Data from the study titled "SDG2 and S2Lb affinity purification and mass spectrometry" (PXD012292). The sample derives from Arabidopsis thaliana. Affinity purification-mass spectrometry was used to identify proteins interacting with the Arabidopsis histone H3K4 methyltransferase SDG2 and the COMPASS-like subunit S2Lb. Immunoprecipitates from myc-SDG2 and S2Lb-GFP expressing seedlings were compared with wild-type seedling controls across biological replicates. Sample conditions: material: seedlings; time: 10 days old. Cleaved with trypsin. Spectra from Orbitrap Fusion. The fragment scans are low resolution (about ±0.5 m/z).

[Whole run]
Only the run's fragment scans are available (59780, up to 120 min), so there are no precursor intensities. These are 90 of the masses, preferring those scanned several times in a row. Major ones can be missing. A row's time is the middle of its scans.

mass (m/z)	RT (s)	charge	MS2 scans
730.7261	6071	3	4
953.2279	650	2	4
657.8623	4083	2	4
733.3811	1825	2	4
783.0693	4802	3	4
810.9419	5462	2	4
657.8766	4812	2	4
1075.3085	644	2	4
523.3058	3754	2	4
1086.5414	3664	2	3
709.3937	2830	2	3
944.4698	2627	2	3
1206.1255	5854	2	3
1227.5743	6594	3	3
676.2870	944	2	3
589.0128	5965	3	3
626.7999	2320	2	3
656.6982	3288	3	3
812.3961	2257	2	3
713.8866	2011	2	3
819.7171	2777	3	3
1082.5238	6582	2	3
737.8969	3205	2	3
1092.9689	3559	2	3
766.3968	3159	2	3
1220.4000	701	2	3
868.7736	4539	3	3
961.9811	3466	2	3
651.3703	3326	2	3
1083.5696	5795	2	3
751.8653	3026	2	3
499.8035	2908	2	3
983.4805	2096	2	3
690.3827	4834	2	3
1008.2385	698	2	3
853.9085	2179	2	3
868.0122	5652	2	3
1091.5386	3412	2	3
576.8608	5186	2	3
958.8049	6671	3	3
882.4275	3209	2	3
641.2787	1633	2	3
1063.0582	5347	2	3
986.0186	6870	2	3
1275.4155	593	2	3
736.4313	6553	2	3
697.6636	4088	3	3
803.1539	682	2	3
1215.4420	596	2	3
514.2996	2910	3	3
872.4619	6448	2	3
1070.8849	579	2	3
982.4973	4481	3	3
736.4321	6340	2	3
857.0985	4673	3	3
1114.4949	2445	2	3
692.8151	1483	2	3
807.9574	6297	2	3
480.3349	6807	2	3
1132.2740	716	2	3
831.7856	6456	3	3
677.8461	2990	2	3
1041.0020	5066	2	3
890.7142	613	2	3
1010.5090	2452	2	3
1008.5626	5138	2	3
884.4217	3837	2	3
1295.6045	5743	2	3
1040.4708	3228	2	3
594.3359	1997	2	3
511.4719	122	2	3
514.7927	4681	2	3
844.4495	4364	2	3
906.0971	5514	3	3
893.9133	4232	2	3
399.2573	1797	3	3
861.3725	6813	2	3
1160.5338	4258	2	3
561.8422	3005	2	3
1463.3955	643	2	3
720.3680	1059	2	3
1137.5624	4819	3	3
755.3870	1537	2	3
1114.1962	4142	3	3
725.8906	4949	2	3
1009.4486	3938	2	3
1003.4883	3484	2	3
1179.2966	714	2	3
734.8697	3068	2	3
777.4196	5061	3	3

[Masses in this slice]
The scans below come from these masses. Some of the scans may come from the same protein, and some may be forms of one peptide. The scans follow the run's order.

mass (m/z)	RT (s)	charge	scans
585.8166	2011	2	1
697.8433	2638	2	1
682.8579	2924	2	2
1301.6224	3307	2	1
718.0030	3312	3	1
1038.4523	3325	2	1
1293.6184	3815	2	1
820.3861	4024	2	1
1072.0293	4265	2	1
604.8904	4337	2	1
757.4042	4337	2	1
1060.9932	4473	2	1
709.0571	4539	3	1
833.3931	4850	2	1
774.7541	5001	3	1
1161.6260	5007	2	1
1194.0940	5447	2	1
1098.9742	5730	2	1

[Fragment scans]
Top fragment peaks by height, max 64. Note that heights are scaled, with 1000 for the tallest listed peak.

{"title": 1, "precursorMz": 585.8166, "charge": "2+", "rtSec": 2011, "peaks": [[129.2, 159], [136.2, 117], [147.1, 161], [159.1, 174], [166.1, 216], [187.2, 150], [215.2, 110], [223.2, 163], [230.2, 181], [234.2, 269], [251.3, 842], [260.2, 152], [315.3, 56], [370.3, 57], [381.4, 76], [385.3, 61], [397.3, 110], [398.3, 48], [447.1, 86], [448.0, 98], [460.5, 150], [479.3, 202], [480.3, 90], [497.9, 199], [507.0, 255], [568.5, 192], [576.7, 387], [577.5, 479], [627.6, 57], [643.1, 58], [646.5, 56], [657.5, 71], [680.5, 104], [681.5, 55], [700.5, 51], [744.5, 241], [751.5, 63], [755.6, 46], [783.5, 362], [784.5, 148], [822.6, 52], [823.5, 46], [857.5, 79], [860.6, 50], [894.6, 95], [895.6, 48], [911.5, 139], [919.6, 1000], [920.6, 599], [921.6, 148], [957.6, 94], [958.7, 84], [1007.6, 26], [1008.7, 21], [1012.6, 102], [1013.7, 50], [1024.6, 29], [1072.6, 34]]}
Matched peaks: 147.1 y1; 397.3 y3; 783.5 y6; 911.5 y7; 1012.6 y8; 507.0 y8²⁺; 1024.6 b9; 129.2 y1-H2O; 497.9 y8-H2O²⁺; 370.3 b4-H2O; 1007.6 b9-NH3; 260.2 y2 or b3; 894.6 y7-NH3 or b8-NH3; 576.7 p-H2O²⁺; 784.5 y6 iso1; 1008.7 b9-NH3 iso1; 1013.7 y8 iso1
Sequence: SATQWSLHLK (0.99)
From: Pentatricopeptide repeat-containing protein At4g16390, chloroplastic (P67, Q8GWE0)

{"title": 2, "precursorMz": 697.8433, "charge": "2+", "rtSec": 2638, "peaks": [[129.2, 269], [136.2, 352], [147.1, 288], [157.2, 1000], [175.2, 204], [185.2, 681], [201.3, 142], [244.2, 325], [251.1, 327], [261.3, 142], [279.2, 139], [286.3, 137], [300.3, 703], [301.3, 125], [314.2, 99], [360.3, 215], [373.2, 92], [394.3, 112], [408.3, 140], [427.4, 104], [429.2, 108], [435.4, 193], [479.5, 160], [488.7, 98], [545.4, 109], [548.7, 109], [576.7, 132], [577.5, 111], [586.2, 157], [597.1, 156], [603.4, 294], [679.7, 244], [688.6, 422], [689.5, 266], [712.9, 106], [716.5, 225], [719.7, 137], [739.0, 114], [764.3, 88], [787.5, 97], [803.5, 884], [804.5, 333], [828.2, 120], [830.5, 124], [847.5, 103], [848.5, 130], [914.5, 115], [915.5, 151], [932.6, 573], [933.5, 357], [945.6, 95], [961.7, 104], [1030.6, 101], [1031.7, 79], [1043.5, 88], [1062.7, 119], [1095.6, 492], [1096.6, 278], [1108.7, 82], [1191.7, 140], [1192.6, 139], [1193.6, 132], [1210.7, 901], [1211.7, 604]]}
Matched peaks: 147.1 y1; 360.3 y3; 603.4 y5; 716.5 y6; 803.5 y7; 932.6 y8; 1095.6 y9; 1210.7 y10; 185.2 b2; 300.3 b3; 129.2 y1-H2O; 914.5 y8-H2O; 915.5 y8-NH3; 157.2 a2; 435.4 a4; 688.6 p-H2O²⁺; 136.2 imm(Y); 804.5 y7 iso1; 933.5 y8 iso1; 1096.6 y9 iso1; 1211.7 y10 iso1
Sequence: ALDYESLNENVK (0.95)
From: Glutamate--glyoxylate aminotransferase 2 (GGAT2, Q9S7E9)

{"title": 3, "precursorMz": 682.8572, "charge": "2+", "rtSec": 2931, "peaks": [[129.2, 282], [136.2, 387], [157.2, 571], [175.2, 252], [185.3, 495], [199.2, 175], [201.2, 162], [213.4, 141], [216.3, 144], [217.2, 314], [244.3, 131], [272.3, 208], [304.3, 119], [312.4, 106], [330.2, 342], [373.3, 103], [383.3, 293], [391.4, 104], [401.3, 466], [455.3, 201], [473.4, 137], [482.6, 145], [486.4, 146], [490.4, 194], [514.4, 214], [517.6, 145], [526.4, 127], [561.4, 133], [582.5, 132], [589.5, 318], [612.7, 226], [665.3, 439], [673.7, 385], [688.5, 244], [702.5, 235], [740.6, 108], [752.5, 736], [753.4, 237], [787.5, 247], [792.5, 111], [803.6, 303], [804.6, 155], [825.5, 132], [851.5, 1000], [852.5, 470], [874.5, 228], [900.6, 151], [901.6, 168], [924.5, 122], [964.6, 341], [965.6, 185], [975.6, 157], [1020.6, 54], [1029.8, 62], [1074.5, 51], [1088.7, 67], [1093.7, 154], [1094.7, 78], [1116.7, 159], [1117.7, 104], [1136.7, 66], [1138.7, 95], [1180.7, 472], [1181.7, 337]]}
Matched peaks: 175.2 y1; 304.3 y2; 665.3 y5; 752.5 y6; 851.5 y7; 964.6 y8; 1093.7 y9; 1180.7 y10; 185.3 b2; 272.3 b3; 401.3 b4; 514.4 b5; 383.3 b4-H2O; 244.3 a3; 373.3 a4; 486.4 a5; 157.2 a2 or y1-H2O; 673.7 p-H2O²⁺; 753.4 y6 iso1; 852.5 y7 iso1; 965.6 y8 iso1; 1094.7 y9 iso1; 1181.7 y10 iso1
Sequence: AISEIVSTM[Oxidation]IER (0.99)
From: Elongator complex protein 3 (HAG3, Q93ZR1)

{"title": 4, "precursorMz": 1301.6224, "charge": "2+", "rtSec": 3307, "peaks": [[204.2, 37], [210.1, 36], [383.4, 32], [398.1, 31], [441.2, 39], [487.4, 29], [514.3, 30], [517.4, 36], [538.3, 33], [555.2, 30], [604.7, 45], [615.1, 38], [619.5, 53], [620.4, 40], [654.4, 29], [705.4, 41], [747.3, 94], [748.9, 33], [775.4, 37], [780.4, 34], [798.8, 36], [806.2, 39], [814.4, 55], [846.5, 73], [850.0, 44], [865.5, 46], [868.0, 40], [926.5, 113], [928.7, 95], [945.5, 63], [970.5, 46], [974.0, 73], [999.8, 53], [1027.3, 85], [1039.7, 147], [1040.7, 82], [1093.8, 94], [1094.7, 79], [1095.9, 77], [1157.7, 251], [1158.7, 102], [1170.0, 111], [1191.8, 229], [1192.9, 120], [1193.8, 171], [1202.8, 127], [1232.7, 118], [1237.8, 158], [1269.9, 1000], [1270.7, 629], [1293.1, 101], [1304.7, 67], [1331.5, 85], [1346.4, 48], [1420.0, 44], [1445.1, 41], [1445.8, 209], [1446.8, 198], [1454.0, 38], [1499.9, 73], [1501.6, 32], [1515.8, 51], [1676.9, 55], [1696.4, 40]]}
Matched peaks: 619.5 y5; 747.3 y6; 846.5 y7; 945.5 y8; 1157.7 y10; 1676.9 y15; 999.8 y18²⁺; 926.5 b8; 1039.7 b9; 1202.8 b10; 1445.8 b13; 441.2 b4-NH3; 928.7 y8-NH3 or b17²⁺; 1040.7 b9 iso1; 1158.7 y10 iso1; 1446.8 b13 iso1
Sequence: AQEEM[Oxidation]AHLLYGADPDVVQPM[Oxidation]TVR (0.90)
From: GDSL esterase/lipase ESM1 (ESM1, Q9LJG3)

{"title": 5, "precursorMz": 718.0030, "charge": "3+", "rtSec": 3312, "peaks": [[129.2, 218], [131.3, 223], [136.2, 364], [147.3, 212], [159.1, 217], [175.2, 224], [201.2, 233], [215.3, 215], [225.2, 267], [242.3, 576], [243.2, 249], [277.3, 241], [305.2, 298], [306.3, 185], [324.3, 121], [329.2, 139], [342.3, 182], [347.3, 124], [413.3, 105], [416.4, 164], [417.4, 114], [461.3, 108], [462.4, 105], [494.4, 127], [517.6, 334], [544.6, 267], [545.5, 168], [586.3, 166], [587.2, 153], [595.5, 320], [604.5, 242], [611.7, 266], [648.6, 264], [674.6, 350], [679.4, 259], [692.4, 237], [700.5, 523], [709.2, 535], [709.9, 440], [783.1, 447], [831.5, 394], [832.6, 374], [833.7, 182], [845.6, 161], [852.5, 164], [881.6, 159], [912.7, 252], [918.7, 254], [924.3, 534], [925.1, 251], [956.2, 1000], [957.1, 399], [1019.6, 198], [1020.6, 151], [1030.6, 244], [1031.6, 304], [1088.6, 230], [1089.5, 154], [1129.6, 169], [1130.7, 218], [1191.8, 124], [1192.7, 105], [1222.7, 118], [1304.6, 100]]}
Matched peaks: 175.2 y1; 1088.6 y10; 544.6 y10²⁺; 595.5 y11²⁺; 1304.6 y12; 709.2 y13²⁺; 783.1 y14²⁺; 912.7 y16²⁺; 956.2 y17²⁺; 242.3 b2; 329.2 b3; 225.2 b2-NH3; 1089.5 y10 iso1
Sequence: LQSC[Carbamidomethyl]VFLDTPGHEAFGAM[Oxidation]R (0.65); alternatively LQSC[Carbamidomethyl]VFLDTP[Oxidation]GHEAFGAMR (0.30)
These differ only in where the modification sits.
From: Translation initiation factor IF-2, chloroplastic (At1g17220, Q9SHI1)

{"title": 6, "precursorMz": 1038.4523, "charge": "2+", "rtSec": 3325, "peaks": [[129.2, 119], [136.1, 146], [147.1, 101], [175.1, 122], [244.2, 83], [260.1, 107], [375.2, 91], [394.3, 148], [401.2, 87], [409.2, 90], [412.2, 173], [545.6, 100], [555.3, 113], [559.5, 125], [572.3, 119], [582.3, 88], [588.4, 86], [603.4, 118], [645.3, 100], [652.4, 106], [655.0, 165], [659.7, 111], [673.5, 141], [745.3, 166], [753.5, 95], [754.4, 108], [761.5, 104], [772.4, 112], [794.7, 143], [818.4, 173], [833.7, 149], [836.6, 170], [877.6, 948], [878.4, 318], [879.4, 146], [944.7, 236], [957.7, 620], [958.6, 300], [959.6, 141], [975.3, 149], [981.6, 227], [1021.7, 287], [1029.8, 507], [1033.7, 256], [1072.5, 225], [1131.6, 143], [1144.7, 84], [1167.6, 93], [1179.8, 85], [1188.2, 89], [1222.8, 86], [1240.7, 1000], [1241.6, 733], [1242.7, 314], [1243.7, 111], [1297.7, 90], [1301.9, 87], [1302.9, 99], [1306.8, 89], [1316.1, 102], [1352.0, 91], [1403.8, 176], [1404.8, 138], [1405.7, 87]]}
Matched peaks: 147.1 y1; 260.1 y2; 375.2 y3; 745.3 y6; 957.7 y8; 1072.5 y9; 1240.7 y11; 1403.8 y12; 412.2 b3; 572.3 b4; 673.5 b5; 836.6 b6; 129.2 y1-H2O; 1222.8 y11-H2O; 394.3 b3-H2O; 818.4 b6-H2O; 645.3 a5; 1029.8 p-H2O²⁺; 958.6 y8 iso1; 1241.6 y11 iso1; 1404.8 y12 iso1
Sequence: YTM[Oxidation]C[Carbamidomethyl]TYPADPDQEIDLK (0.99)
From: Galactokinase (GAL1, Q9SEE5)

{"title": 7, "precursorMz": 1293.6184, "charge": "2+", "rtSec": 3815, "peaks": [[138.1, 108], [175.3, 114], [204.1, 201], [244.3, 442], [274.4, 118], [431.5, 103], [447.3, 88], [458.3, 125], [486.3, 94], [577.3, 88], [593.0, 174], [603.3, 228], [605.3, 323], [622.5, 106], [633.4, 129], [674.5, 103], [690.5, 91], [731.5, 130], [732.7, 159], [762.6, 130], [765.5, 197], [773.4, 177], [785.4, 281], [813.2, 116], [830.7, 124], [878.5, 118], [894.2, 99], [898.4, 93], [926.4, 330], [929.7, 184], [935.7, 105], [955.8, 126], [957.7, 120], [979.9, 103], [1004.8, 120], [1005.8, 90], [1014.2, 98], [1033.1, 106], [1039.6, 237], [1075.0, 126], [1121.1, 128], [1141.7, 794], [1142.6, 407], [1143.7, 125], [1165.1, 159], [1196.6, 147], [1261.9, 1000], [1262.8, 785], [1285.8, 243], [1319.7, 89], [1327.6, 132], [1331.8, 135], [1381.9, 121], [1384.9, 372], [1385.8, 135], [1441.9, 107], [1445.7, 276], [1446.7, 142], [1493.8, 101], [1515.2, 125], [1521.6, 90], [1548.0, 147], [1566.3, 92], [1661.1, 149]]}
Against scan 4, this peptide measures about 16.01 Da lighter. Recurring here: scan 4's b8, b9 and b13. Moved by the same mass: scan 4's y5 to 603.3, y6 to 731.5, y7 to 830.7, y8 to 929.7, y10 to 1141.7.
Matched peaks: 175.3 y1; 274.4 y2; 603.3 y5; 731.5 y6; 830.7 y7; 929.7 y8; 1141.7 y10; 1384.9 y13; 458.3 b4; 605.3 b5; 926.4 b8; 1039.6 b9; 1445.7 b13; 577.3 a5; 785.4 a7; 1142.6 y10 iso1; 1385.8 y13 iso1; 1446.7 b13 iso1
Sequence: AQEEM[Oxidation]AHLLYGADPDVVQPMTVR (0.99)
From: GDSL esterase/lipase ESM1 (ESM1, Q9LJG3)

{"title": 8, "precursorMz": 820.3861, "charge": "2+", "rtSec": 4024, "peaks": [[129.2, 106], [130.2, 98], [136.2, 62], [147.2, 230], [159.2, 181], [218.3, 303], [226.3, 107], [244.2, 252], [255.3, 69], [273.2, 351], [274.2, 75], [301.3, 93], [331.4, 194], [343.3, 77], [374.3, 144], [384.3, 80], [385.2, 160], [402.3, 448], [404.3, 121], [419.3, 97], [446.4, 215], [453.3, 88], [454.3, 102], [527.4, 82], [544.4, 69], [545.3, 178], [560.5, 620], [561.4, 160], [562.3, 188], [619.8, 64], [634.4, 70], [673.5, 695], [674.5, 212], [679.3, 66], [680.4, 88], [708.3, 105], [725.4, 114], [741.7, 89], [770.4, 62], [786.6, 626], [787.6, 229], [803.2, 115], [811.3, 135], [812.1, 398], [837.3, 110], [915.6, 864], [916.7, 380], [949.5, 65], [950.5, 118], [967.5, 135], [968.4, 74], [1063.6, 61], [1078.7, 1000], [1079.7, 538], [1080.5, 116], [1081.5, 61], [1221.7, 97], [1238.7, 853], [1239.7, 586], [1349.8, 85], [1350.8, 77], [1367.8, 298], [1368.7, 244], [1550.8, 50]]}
Matched peaks: 147.2 y1; 218.3 y2; 331.4 y3; 446.4 y4; 560.5 y5; 673.5 y6; 786.6 y7; 915.6 y8; 1078.7 y9; 1238.7 y10; 619.8 y10²⁺; 1367.8 y11; 741.7 y12²⁺; 159.2 b2; 273.2 b3; 402.3 b4; 562.3 b5; 725.4 b6; 967.5 b8; 129.2 y1-H2O; 1221.7 y10-NH3; 1349.8 y11-H2O; 255.3 b3-H2O; 384.3 b4-H2O; 385.2 b4-NH3; 544.4 b5-H2O; 545.3 b5-NH3; 708.3 b6-NH3; 837.3 b7-NH3; 949.5 b8-H2O; 950.5 b8-NH3; 1063.6 b9-NH3; 374.3 a4; 811.3 p-H2O²⁺; 136.2 imm(Y); 561.4 y5 iso1; 674.5 y6 iso1; 787.6 y7 iso1; 916.7 y8 iso1; 968.4 b8 iso1; 1079.7 y9 iso1; 1239.7 y10 iso1; 1368.7 y11 iso1
Sequence: TGNEC[Carbamidomethyl]YELLNDLAK (0.99)
From: GDSL esterase/lipase ESM1 (ESM1, Q9LJG3)

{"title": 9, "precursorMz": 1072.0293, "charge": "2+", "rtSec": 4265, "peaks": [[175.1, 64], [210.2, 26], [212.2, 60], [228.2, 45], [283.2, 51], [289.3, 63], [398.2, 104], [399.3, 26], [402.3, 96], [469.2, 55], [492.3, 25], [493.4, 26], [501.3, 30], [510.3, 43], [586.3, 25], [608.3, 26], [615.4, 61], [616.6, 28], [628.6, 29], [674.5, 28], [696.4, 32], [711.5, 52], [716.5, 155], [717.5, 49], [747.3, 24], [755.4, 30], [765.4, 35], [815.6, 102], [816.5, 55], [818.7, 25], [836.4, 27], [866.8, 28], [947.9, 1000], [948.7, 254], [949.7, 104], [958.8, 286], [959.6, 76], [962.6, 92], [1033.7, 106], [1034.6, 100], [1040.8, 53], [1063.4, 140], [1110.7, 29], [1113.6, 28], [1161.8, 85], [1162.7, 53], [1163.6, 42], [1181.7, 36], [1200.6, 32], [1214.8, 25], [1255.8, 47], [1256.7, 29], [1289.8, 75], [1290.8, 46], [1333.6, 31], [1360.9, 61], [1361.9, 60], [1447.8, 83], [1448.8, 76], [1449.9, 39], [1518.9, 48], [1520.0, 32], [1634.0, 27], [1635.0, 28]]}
Matched peaks: 175.1 y1; 289.3 y2; 402.3 y3; 501.3 y4; 615.4 y5; 716.5 y6; 815.6 y7; 962.6 y8; 1033.7 y9; 1161.8 y10; 1289.8 y11; 1360.9 y12; 1447.8 y13; 1518.9 y14; 1634.0 y15; 958.8 y18²⁺; 228.2 b2; 510.3 b5; 696.4 b7; 1110.7 b11; 1181.7 b12; 210.2 b2-H2O; 492.3 b5-H2O; 493.4 b5-NH3; 608.3 b6-NH3; 765.4 b8-H2O; 836.4 b9-H2O; 755.4 a8; 1063.4 p-H2O²⁺; 616.6 y5 iso1; 717.5 y6 iso1; 816.5 y7 iso1; 1162.7 y10 iso1; 1290.8 y11 iso1; 1361.9 y12 iso1; 1448.8 y13 iso1; 1520.0 y14 iso1; 1635.0 y15 iso1
Sequence: [Acetyl]-ANPNADASAQQAFVTNVINR (0.70); alternatively other (0.30)
From: GDSL esterase/lipase ESM1 (ESM1, Q9LJG3), if the peptide is right

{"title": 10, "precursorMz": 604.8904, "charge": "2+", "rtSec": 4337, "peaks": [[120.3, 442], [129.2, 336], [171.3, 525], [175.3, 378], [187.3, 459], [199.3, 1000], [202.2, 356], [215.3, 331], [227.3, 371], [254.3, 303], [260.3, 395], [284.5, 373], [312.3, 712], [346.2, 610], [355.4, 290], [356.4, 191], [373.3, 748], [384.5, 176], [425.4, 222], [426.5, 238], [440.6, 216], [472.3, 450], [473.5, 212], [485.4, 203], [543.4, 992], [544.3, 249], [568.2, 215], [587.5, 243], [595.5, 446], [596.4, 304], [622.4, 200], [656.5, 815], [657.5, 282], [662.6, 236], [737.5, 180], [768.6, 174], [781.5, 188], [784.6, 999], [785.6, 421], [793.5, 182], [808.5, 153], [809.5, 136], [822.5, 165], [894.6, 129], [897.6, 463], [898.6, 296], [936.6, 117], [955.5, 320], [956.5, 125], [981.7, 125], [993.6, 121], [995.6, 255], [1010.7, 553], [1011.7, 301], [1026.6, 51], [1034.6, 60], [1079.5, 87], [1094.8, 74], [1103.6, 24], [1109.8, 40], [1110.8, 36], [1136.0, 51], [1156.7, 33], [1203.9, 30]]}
Matched peaks: 175.3 y1; 373.3 y3; 472.3 y4; 543.4 y5; 656.5 y6; 784.6 y7; 897.6 y8; 1010.7 y9; 1109.8 y10; 199.3 b2; 312.3 b3; 425.4 b4; 737.5 b7; 1034.6 b10; 355.4 y3-H2O; 440.6 y8-H2O²⁺; 993.6 y9-NH3; 171.3 a2; 544.3 y5 iso1; 657.5 y6 iso1; 785.6 y7 iso1; 898.6 y8 iso1; 1011.7 y9 iso1
Sequence: VVLLQIAVPTR (0.99)
From: Alpha,alpha-trehalose-phosphate synthase [UDP-forming] 1 (TPS1, Q9SYM4)

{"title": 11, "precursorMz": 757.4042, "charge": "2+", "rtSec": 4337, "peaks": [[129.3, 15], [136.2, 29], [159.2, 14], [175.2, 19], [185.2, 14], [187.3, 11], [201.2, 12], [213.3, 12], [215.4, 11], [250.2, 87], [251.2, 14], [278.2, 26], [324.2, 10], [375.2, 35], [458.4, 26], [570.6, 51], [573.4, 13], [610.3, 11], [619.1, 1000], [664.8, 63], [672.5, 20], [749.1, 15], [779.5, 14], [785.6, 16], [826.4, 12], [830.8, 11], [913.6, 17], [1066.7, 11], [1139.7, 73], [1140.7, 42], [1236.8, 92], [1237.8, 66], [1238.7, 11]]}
Matched peaks: 175.2 y1; 458.4 y4; 1139.7 y10; 570.6 y10²⁺; 1236.8 y11; 619.1 y11²⁺; 278.2 b2; 375.2 b3; 250.2 a2; 136.2 imm(Y); 1140.7 y10 iso1; 1237.8 y11 iso1
Sequence: NYPPEQLVDIVAR (0.99)
From: Elongator complex protein 3 (HAG3, Q93ZR1)

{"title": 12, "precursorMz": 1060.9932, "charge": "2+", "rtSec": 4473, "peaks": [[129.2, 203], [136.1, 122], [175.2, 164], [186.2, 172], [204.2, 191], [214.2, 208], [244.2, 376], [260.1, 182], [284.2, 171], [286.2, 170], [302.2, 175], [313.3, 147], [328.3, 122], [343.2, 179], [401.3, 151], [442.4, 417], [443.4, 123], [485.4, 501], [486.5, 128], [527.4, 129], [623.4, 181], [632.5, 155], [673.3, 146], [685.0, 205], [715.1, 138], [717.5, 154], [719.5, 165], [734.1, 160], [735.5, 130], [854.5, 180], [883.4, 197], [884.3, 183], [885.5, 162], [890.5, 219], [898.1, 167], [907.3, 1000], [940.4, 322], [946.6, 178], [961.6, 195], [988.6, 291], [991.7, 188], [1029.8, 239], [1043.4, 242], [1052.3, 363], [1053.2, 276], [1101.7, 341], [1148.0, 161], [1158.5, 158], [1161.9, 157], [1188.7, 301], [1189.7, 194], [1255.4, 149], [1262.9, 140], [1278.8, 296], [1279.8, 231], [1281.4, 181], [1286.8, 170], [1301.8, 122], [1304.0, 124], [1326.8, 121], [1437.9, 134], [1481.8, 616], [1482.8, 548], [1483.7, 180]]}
Matched peaks: 260.1 y2; 485.4 y4; 632.5 y5; 719.5 y6; 1029.8 y8; 1286.8 y11; 214.2 b2; 313.3 b3; 129.2 y1-H2O; 717.5 b6-NH3; 946.6 b8-H2O; 186.2 a2; 1052.3 p-H2O²⁺; 136.1 imm(Y); 486.5 y4 iso1
Sequence: NVVC[Carbamidomethyl]NFTEGAM[Oxidation]YSFPQIK (0.99)
From: Glutamate--glyoxylate aminotransferase 2 (GGAT2, Q9S7E9)

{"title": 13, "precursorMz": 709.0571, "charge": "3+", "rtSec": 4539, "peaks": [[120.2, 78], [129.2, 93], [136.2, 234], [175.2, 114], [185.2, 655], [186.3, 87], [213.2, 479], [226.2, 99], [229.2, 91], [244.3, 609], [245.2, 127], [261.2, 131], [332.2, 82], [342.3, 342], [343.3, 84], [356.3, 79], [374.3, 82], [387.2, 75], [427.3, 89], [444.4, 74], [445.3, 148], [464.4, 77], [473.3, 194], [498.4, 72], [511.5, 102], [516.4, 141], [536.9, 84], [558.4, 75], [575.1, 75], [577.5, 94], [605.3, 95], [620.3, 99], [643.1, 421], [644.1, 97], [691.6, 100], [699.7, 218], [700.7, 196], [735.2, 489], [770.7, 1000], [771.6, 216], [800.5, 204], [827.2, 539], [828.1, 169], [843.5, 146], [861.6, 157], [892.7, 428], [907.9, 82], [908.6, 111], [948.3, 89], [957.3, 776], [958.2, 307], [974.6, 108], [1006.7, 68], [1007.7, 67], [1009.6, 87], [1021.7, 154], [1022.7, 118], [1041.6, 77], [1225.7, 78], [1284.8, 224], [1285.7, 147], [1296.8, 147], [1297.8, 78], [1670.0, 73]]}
Matched peaks: 244.3 y2; 536.9 y9²⁺; 1284.8 y11; 643.1 y11²⁺; 699.7 y12²⁺; 735.2 y13²⁺; 770.7 y14²⁺; 827.2 y15²⁺; 892.7 y16²⁺; 957.3 y17²⁺; 1006.7 y18²⁺; 213.2 b2; 342.3 b3; 473.3 b4; 129.2 y1-H2O; 226.2 y2-H2O; 948.3 y17-H2O²⁺; 185.2 a2; 445.3 a4; 558.4 a5; 1285.7 y11 iso1
Sequence: LVEMIAALPDSERETLLPK (0.99)
From: Elongator complex protein 3 (HAG3, Q93ZR1)

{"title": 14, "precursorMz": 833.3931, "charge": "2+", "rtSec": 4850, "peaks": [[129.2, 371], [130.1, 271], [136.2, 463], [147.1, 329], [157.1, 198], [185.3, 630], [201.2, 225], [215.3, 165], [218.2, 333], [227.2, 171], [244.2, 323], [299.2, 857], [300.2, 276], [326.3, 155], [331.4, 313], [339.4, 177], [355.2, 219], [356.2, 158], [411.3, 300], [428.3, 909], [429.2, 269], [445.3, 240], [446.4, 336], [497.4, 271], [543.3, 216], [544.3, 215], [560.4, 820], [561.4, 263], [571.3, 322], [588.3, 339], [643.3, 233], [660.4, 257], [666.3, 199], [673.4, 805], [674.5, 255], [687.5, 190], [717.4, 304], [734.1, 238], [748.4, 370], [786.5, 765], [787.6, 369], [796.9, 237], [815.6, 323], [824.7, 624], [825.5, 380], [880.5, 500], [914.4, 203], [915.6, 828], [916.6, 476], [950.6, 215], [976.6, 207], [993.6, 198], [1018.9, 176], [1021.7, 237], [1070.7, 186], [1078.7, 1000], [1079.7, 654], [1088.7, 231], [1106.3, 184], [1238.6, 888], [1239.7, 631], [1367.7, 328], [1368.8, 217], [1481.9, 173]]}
Compared with scan 8, the neutral mass is about 26.01 Da heavier. Shared peaks include that scan's y4, y5, y6, y7, y8, y9, y10 and y11. Moved by the same mass: that scan's b2 to 185.3, b3 to 299.2, b4 to 428.3, b5 to 588.3, b8 to 993.6.
Matched peaks: 147.1 y1; 218.2 y2; 331.4 y3; 446.4 y4; 560.4 y5; 673.4 y6; 786.5 y7; 915.6 y8; 1078.7 y9; 1238.6 y10; 1367.7 y11; 1481.9 y12; 185.3 b2; 299.2 b3; 428.3 b4; 588.3 b5; 880.5 b7; 993.6 b8; 129.2 y1-H2O; 201.2 y2-NH3; 543.3 y5-NH3; 411.3 b4-NH3; 571.3 b5-NH3; 157.1 a2; 824.7 p-H2O²⁺; 136.2 imm(Y); 429.2 b4 iso1; 561.4 y5 iso1; 674.5 y6 iso1; 787.6 y7 iso1; 916.6 y8 iso1; 1079.7 y9 iso1; 1239.7 y10 iso1; 1368.8 y11 iso1
Sequence: [Delta:H(2)C(2)]-TGNEC[Carbamidomethyl]YELLNDLAK (0.80); alternatively other (0.20)
From: GDSL esterase/lipase ESM1 (ESM1, Q9LJG3), if the peptide is right

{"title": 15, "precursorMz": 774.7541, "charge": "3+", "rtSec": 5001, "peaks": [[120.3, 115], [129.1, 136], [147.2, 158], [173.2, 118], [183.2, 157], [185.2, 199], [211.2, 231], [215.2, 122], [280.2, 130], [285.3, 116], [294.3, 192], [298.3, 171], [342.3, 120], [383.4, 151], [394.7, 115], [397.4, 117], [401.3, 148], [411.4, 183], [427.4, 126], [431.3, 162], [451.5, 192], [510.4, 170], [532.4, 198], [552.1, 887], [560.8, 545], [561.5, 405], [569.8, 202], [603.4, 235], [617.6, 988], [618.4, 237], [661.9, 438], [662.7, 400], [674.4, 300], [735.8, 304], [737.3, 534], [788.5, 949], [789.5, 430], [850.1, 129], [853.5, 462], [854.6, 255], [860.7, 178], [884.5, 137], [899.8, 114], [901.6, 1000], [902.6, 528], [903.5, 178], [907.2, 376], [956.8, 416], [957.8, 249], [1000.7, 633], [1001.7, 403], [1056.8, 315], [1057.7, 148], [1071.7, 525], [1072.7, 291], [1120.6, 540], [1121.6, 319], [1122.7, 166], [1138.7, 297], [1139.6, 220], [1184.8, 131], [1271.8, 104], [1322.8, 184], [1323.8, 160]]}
Matched peaks: 147.2 y1; 294.3 y2; 431.3 y3; 532.4 y4; 603.4 y5; 674.4 y6; 788.5 y7; 901.6 y8; 451.5 y8²⁺; 1000.7 y9; 1071.7 y10; 1184.8 y11; 1271.8 y12; 735.8 y14²⁺; 850.1 y16²⁺; 907.2 y17²⁺; 956.8 y18²⁺; 1056.8 y20²⁺; 737.3 y21³⁺; 211.2 b2; 298.3 b3; 411.4 b4; 510.4 b5; 853.5 b8; 427.4 b8²⁺; 1138.7 b11; 569.8 b11²⁺; 1322.8 b13; 661.9 b13²⁺; 860.7 b17²⁺; 129.1 y1-H2O; 884.5 y8-NH3; 280.2 b3-H2O; 1120.6 b11-H2O; 560.8 b11-H2O²⁺; 617.6 b12-H2O²⁺; 183.2 a2; 789.5 y7 iso1; 854.6 b8 iso1; 902.6 y8 iso1; 1001.7 y9 iso1; 1072.7 y10 iso1; 1121.6 b11-H2O iso1; 1139.6 b11 iso1; 1323.8 b13 iso1
Sequence: LPSIVNNDPTSLAVLNAATHFK (0.99)
From: Galactokinase (GAL1, Q9SEE5)

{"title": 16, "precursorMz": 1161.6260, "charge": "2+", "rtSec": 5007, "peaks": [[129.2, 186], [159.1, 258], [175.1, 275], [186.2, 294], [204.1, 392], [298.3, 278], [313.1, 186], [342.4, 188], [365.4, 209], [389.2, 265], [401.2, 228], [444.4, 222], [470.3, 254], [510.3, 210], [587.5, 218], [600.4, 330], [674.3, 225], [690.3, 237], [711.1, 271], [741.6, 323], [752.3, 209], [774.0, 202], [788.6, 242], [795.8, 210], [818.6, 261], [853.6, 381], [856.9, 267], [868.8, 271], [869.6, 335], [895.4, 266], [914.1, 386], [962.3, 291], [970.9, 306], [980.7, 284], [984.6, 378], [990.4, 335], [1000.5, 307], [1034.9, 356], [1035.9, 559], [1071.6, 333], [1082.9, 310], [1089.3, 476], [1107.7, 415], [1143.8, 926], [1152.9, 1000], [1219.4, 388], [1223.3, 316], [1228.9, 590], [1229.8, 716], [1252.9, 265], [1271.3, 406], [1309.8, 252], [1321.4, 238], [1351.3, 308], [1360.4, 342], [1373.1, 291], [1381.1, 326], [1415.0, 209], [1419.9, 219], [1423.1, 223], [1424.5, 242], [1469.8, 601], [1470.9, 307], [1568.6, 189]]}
The same neutral mass as scan 15, in a different charge state and at about the same time. Recurring here: scan 15's b3, b5, b8, y6, y7, y9 and y10.
Matched peaks: 674.3 y6; 788.6 y7; 1000.5 y9; 1071.6 y10; 1469.8 y14; 298.3 b3; 510.3 b5; 853.6 b8; 129.2 y1-H2O; 1152.9 p-H2O²⁺; 1470.9 y14 iso1
Sequence: LPSIVNNDPTSLAVLNAATHFK (0.90)
From: Galactokinase (GAL1, Q9SEE5)

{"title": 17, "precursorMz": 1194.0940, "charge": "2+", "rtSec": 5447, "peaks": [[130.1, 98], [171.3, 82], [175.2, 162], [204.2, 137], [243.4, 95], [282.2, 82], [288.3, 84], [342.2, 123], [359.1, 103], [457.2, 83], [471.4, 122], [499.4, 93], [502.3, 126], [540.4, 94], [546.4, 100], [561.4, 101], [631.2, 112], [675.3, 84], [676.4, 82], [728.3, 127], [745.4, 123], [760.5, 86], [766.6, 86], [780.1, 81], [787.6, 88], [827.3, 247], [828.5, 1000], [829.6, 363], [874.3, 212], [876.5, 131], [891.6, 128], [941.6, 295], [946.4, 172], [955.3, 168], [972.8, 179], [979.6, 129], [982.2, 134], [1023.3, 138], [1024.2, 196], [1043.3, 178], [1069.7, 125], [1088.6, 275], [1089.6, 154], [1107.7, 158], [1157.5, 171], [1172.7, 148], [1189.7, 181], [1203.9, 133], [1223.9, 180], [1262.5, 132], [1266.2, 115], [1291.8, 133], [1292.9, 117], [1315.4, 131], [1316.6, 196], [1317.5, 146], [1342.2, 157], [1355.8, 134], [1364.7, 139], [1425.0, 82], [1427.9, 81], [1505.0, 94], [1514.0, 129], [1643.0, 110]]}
Matched peaks: 175.2 y1; 561.4 y5; 828.5 y8; 941.6 y9; 1069.7 y10; 1514.0 y14; 1643.0 y15; 745.4 b7; 874.3 b8; 1189.7 b11; 502.3 b5-NH3; 728.3 b7-NH3; 1172.7 b11-NH3; 829.6 y8 iso1
Sequence: NAM[Oxidation]EGLLESVEEQIPIGSAEVR (0.90)
From: Translation initiation factor IF-2, chloroplastic (At1g17220, Q9SHI1)

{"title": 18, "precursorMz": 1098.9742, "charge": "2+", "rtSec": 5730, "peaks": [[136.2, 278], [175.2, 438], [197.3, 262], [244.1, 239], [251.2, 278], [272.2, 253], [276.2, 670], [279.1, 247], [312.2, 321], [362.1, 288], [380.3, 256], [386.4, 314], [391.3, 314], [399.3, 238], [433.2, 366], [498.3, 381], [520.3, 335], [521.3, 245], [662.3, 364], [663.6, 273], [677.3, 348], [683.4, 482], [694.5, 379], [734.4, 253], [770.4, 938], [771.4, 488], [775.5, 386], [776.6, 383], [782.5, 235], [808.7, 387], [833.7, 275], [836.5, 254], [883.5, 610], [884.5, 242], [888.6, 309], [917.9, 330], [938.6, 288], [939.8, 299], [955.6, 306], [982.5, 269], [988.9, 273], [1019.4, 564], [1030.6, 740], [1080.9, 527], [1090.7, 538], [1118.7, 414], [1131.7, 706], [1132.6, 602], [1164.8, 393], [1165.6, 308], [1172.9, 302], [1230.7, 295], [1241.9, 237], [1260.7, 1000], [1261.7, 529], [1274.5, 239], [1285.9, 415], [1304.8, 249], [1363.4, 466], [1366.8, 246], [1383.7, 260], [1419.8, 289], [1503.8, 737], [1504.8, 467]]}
Matched peaks: 175.2 y1; 276.2 y2; 391.3 y3; 520.3 y4; 683.4 y5; 770.4 y6; 883.5 y7; 1030.6 y8; 1131.7 y9; 1260.7 y10; 1503.8 y12; 279.1 b2; 380.3 b3; 694.5 b6; 362.1 b3-H2O; 433.2 b4-H2O; 734.4 b7-NH3; 251.2 a2; 136.2 imm(Y); 771.4 y6 iso1; 884.5 y7 iso1; 1132.6 y9 iso1; 1261.7 y10 iso1; 1504.8 y12 iso1
Sequence: DYTANEGWETFLSYEDTR (0.99)
From: Elongator complex protein 3 (HAG3, Q93ZR1)

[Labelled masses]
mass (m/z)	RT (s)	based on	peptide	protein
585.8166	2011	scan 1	SATQWSLHLK	P67
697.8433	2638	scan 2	ALDYESLNENVK	GGAT2
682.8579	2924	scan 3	AISEIVSTM[Oxidation]IER	HAG3
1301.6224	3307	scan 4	AQEEM[Oxidation]AHLLYGADPDVVQPM[Oxidation]TVR	ESM1
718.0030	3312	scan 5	LQSC[Carbamidomethyl]VFLDTPGHEAFGAM[Oxidation]R (site uncertain)	At1g17220
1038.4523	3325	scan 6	YTM[Oxidation]C[Carbamidomethyl]TYPADPDQEIDLK	GAL1
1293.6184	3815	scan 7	AQEEM[Oxidation]AHLLYGADPDVVQPMTVR	ESM1
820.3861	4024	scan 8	TGNEC[Carbamidomethyl]YELLNDLAK	ESM1
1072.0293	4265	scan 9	[Acetyl]-ANPNADASAQQAFVTNVINR (uncertain)	ESM1, if the peptide is right
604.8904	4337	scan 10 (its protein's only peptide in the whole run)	VVLLQIAVPTR	TPS1 (rests on one peptide)
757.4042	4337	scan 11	NYPPEQLVDIVAR	HAG3
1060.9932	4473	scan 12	NVVC[Carbamidomethyl]NFTEGAM[Oxidation]YSFPQIK	GGAT2
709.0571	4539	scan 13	LVEMIAALPDSERETLLPK	HAG3
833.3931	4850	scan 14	[Delta:H(2)C(2)]-TGNEC[Carbamidomethyl]YELLNDLAK (uncertain)	ESM1, if the peptide is right
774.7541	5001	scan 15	LPSIVNNDPTSLAVLNAATHFK	GAL1
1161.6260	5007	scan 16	LPSIVNNDPTSLAVLNAATHFK	GAL1
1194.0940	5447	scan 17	NAM[Oxidation]EGLLESVEEQIPIGSAEVR	At1g17220
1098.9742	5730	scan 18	DYTANEGWETFLSYEDTR	HAG3

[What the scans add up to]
- Scans 2 and 12: 2 peptides of Glutamate--glyoxylate aminotransferase 2 (GGAT2, Q9S7E9). These scans cover residues 5-16 and 379-396 of its 481 residues.
- Scans 3, 11, 13 and 18: 4 peptides of Elongator complex protein 3 (HAG3, Q93ZR1). These scans cover residues 36-47, 75-93, 357-369 and 444-461 of its 565 residues.
- Scans 4, 7 and 8: 2 peptides of GDSL esterase/lipase ESM1 (ESM1, Q9LJG3). These scans cover residues 225-238 and 332-354 of its 392 residues. Scans 9 and 14 may belong here too.
- Scans 5 and 17: 2 peptides of Translation initiation factor IF-2, chloroplastic (At1g17220, Q9SHI1). These scans cover residues 551-569 and 902-923 of its 1026 residues.
- Scans 6, 15 and 16: 2 peptides of Galactokinase (GAL1, Q9SEE5). These scans cover residues 102-118 and 339-360 of its 496 residues.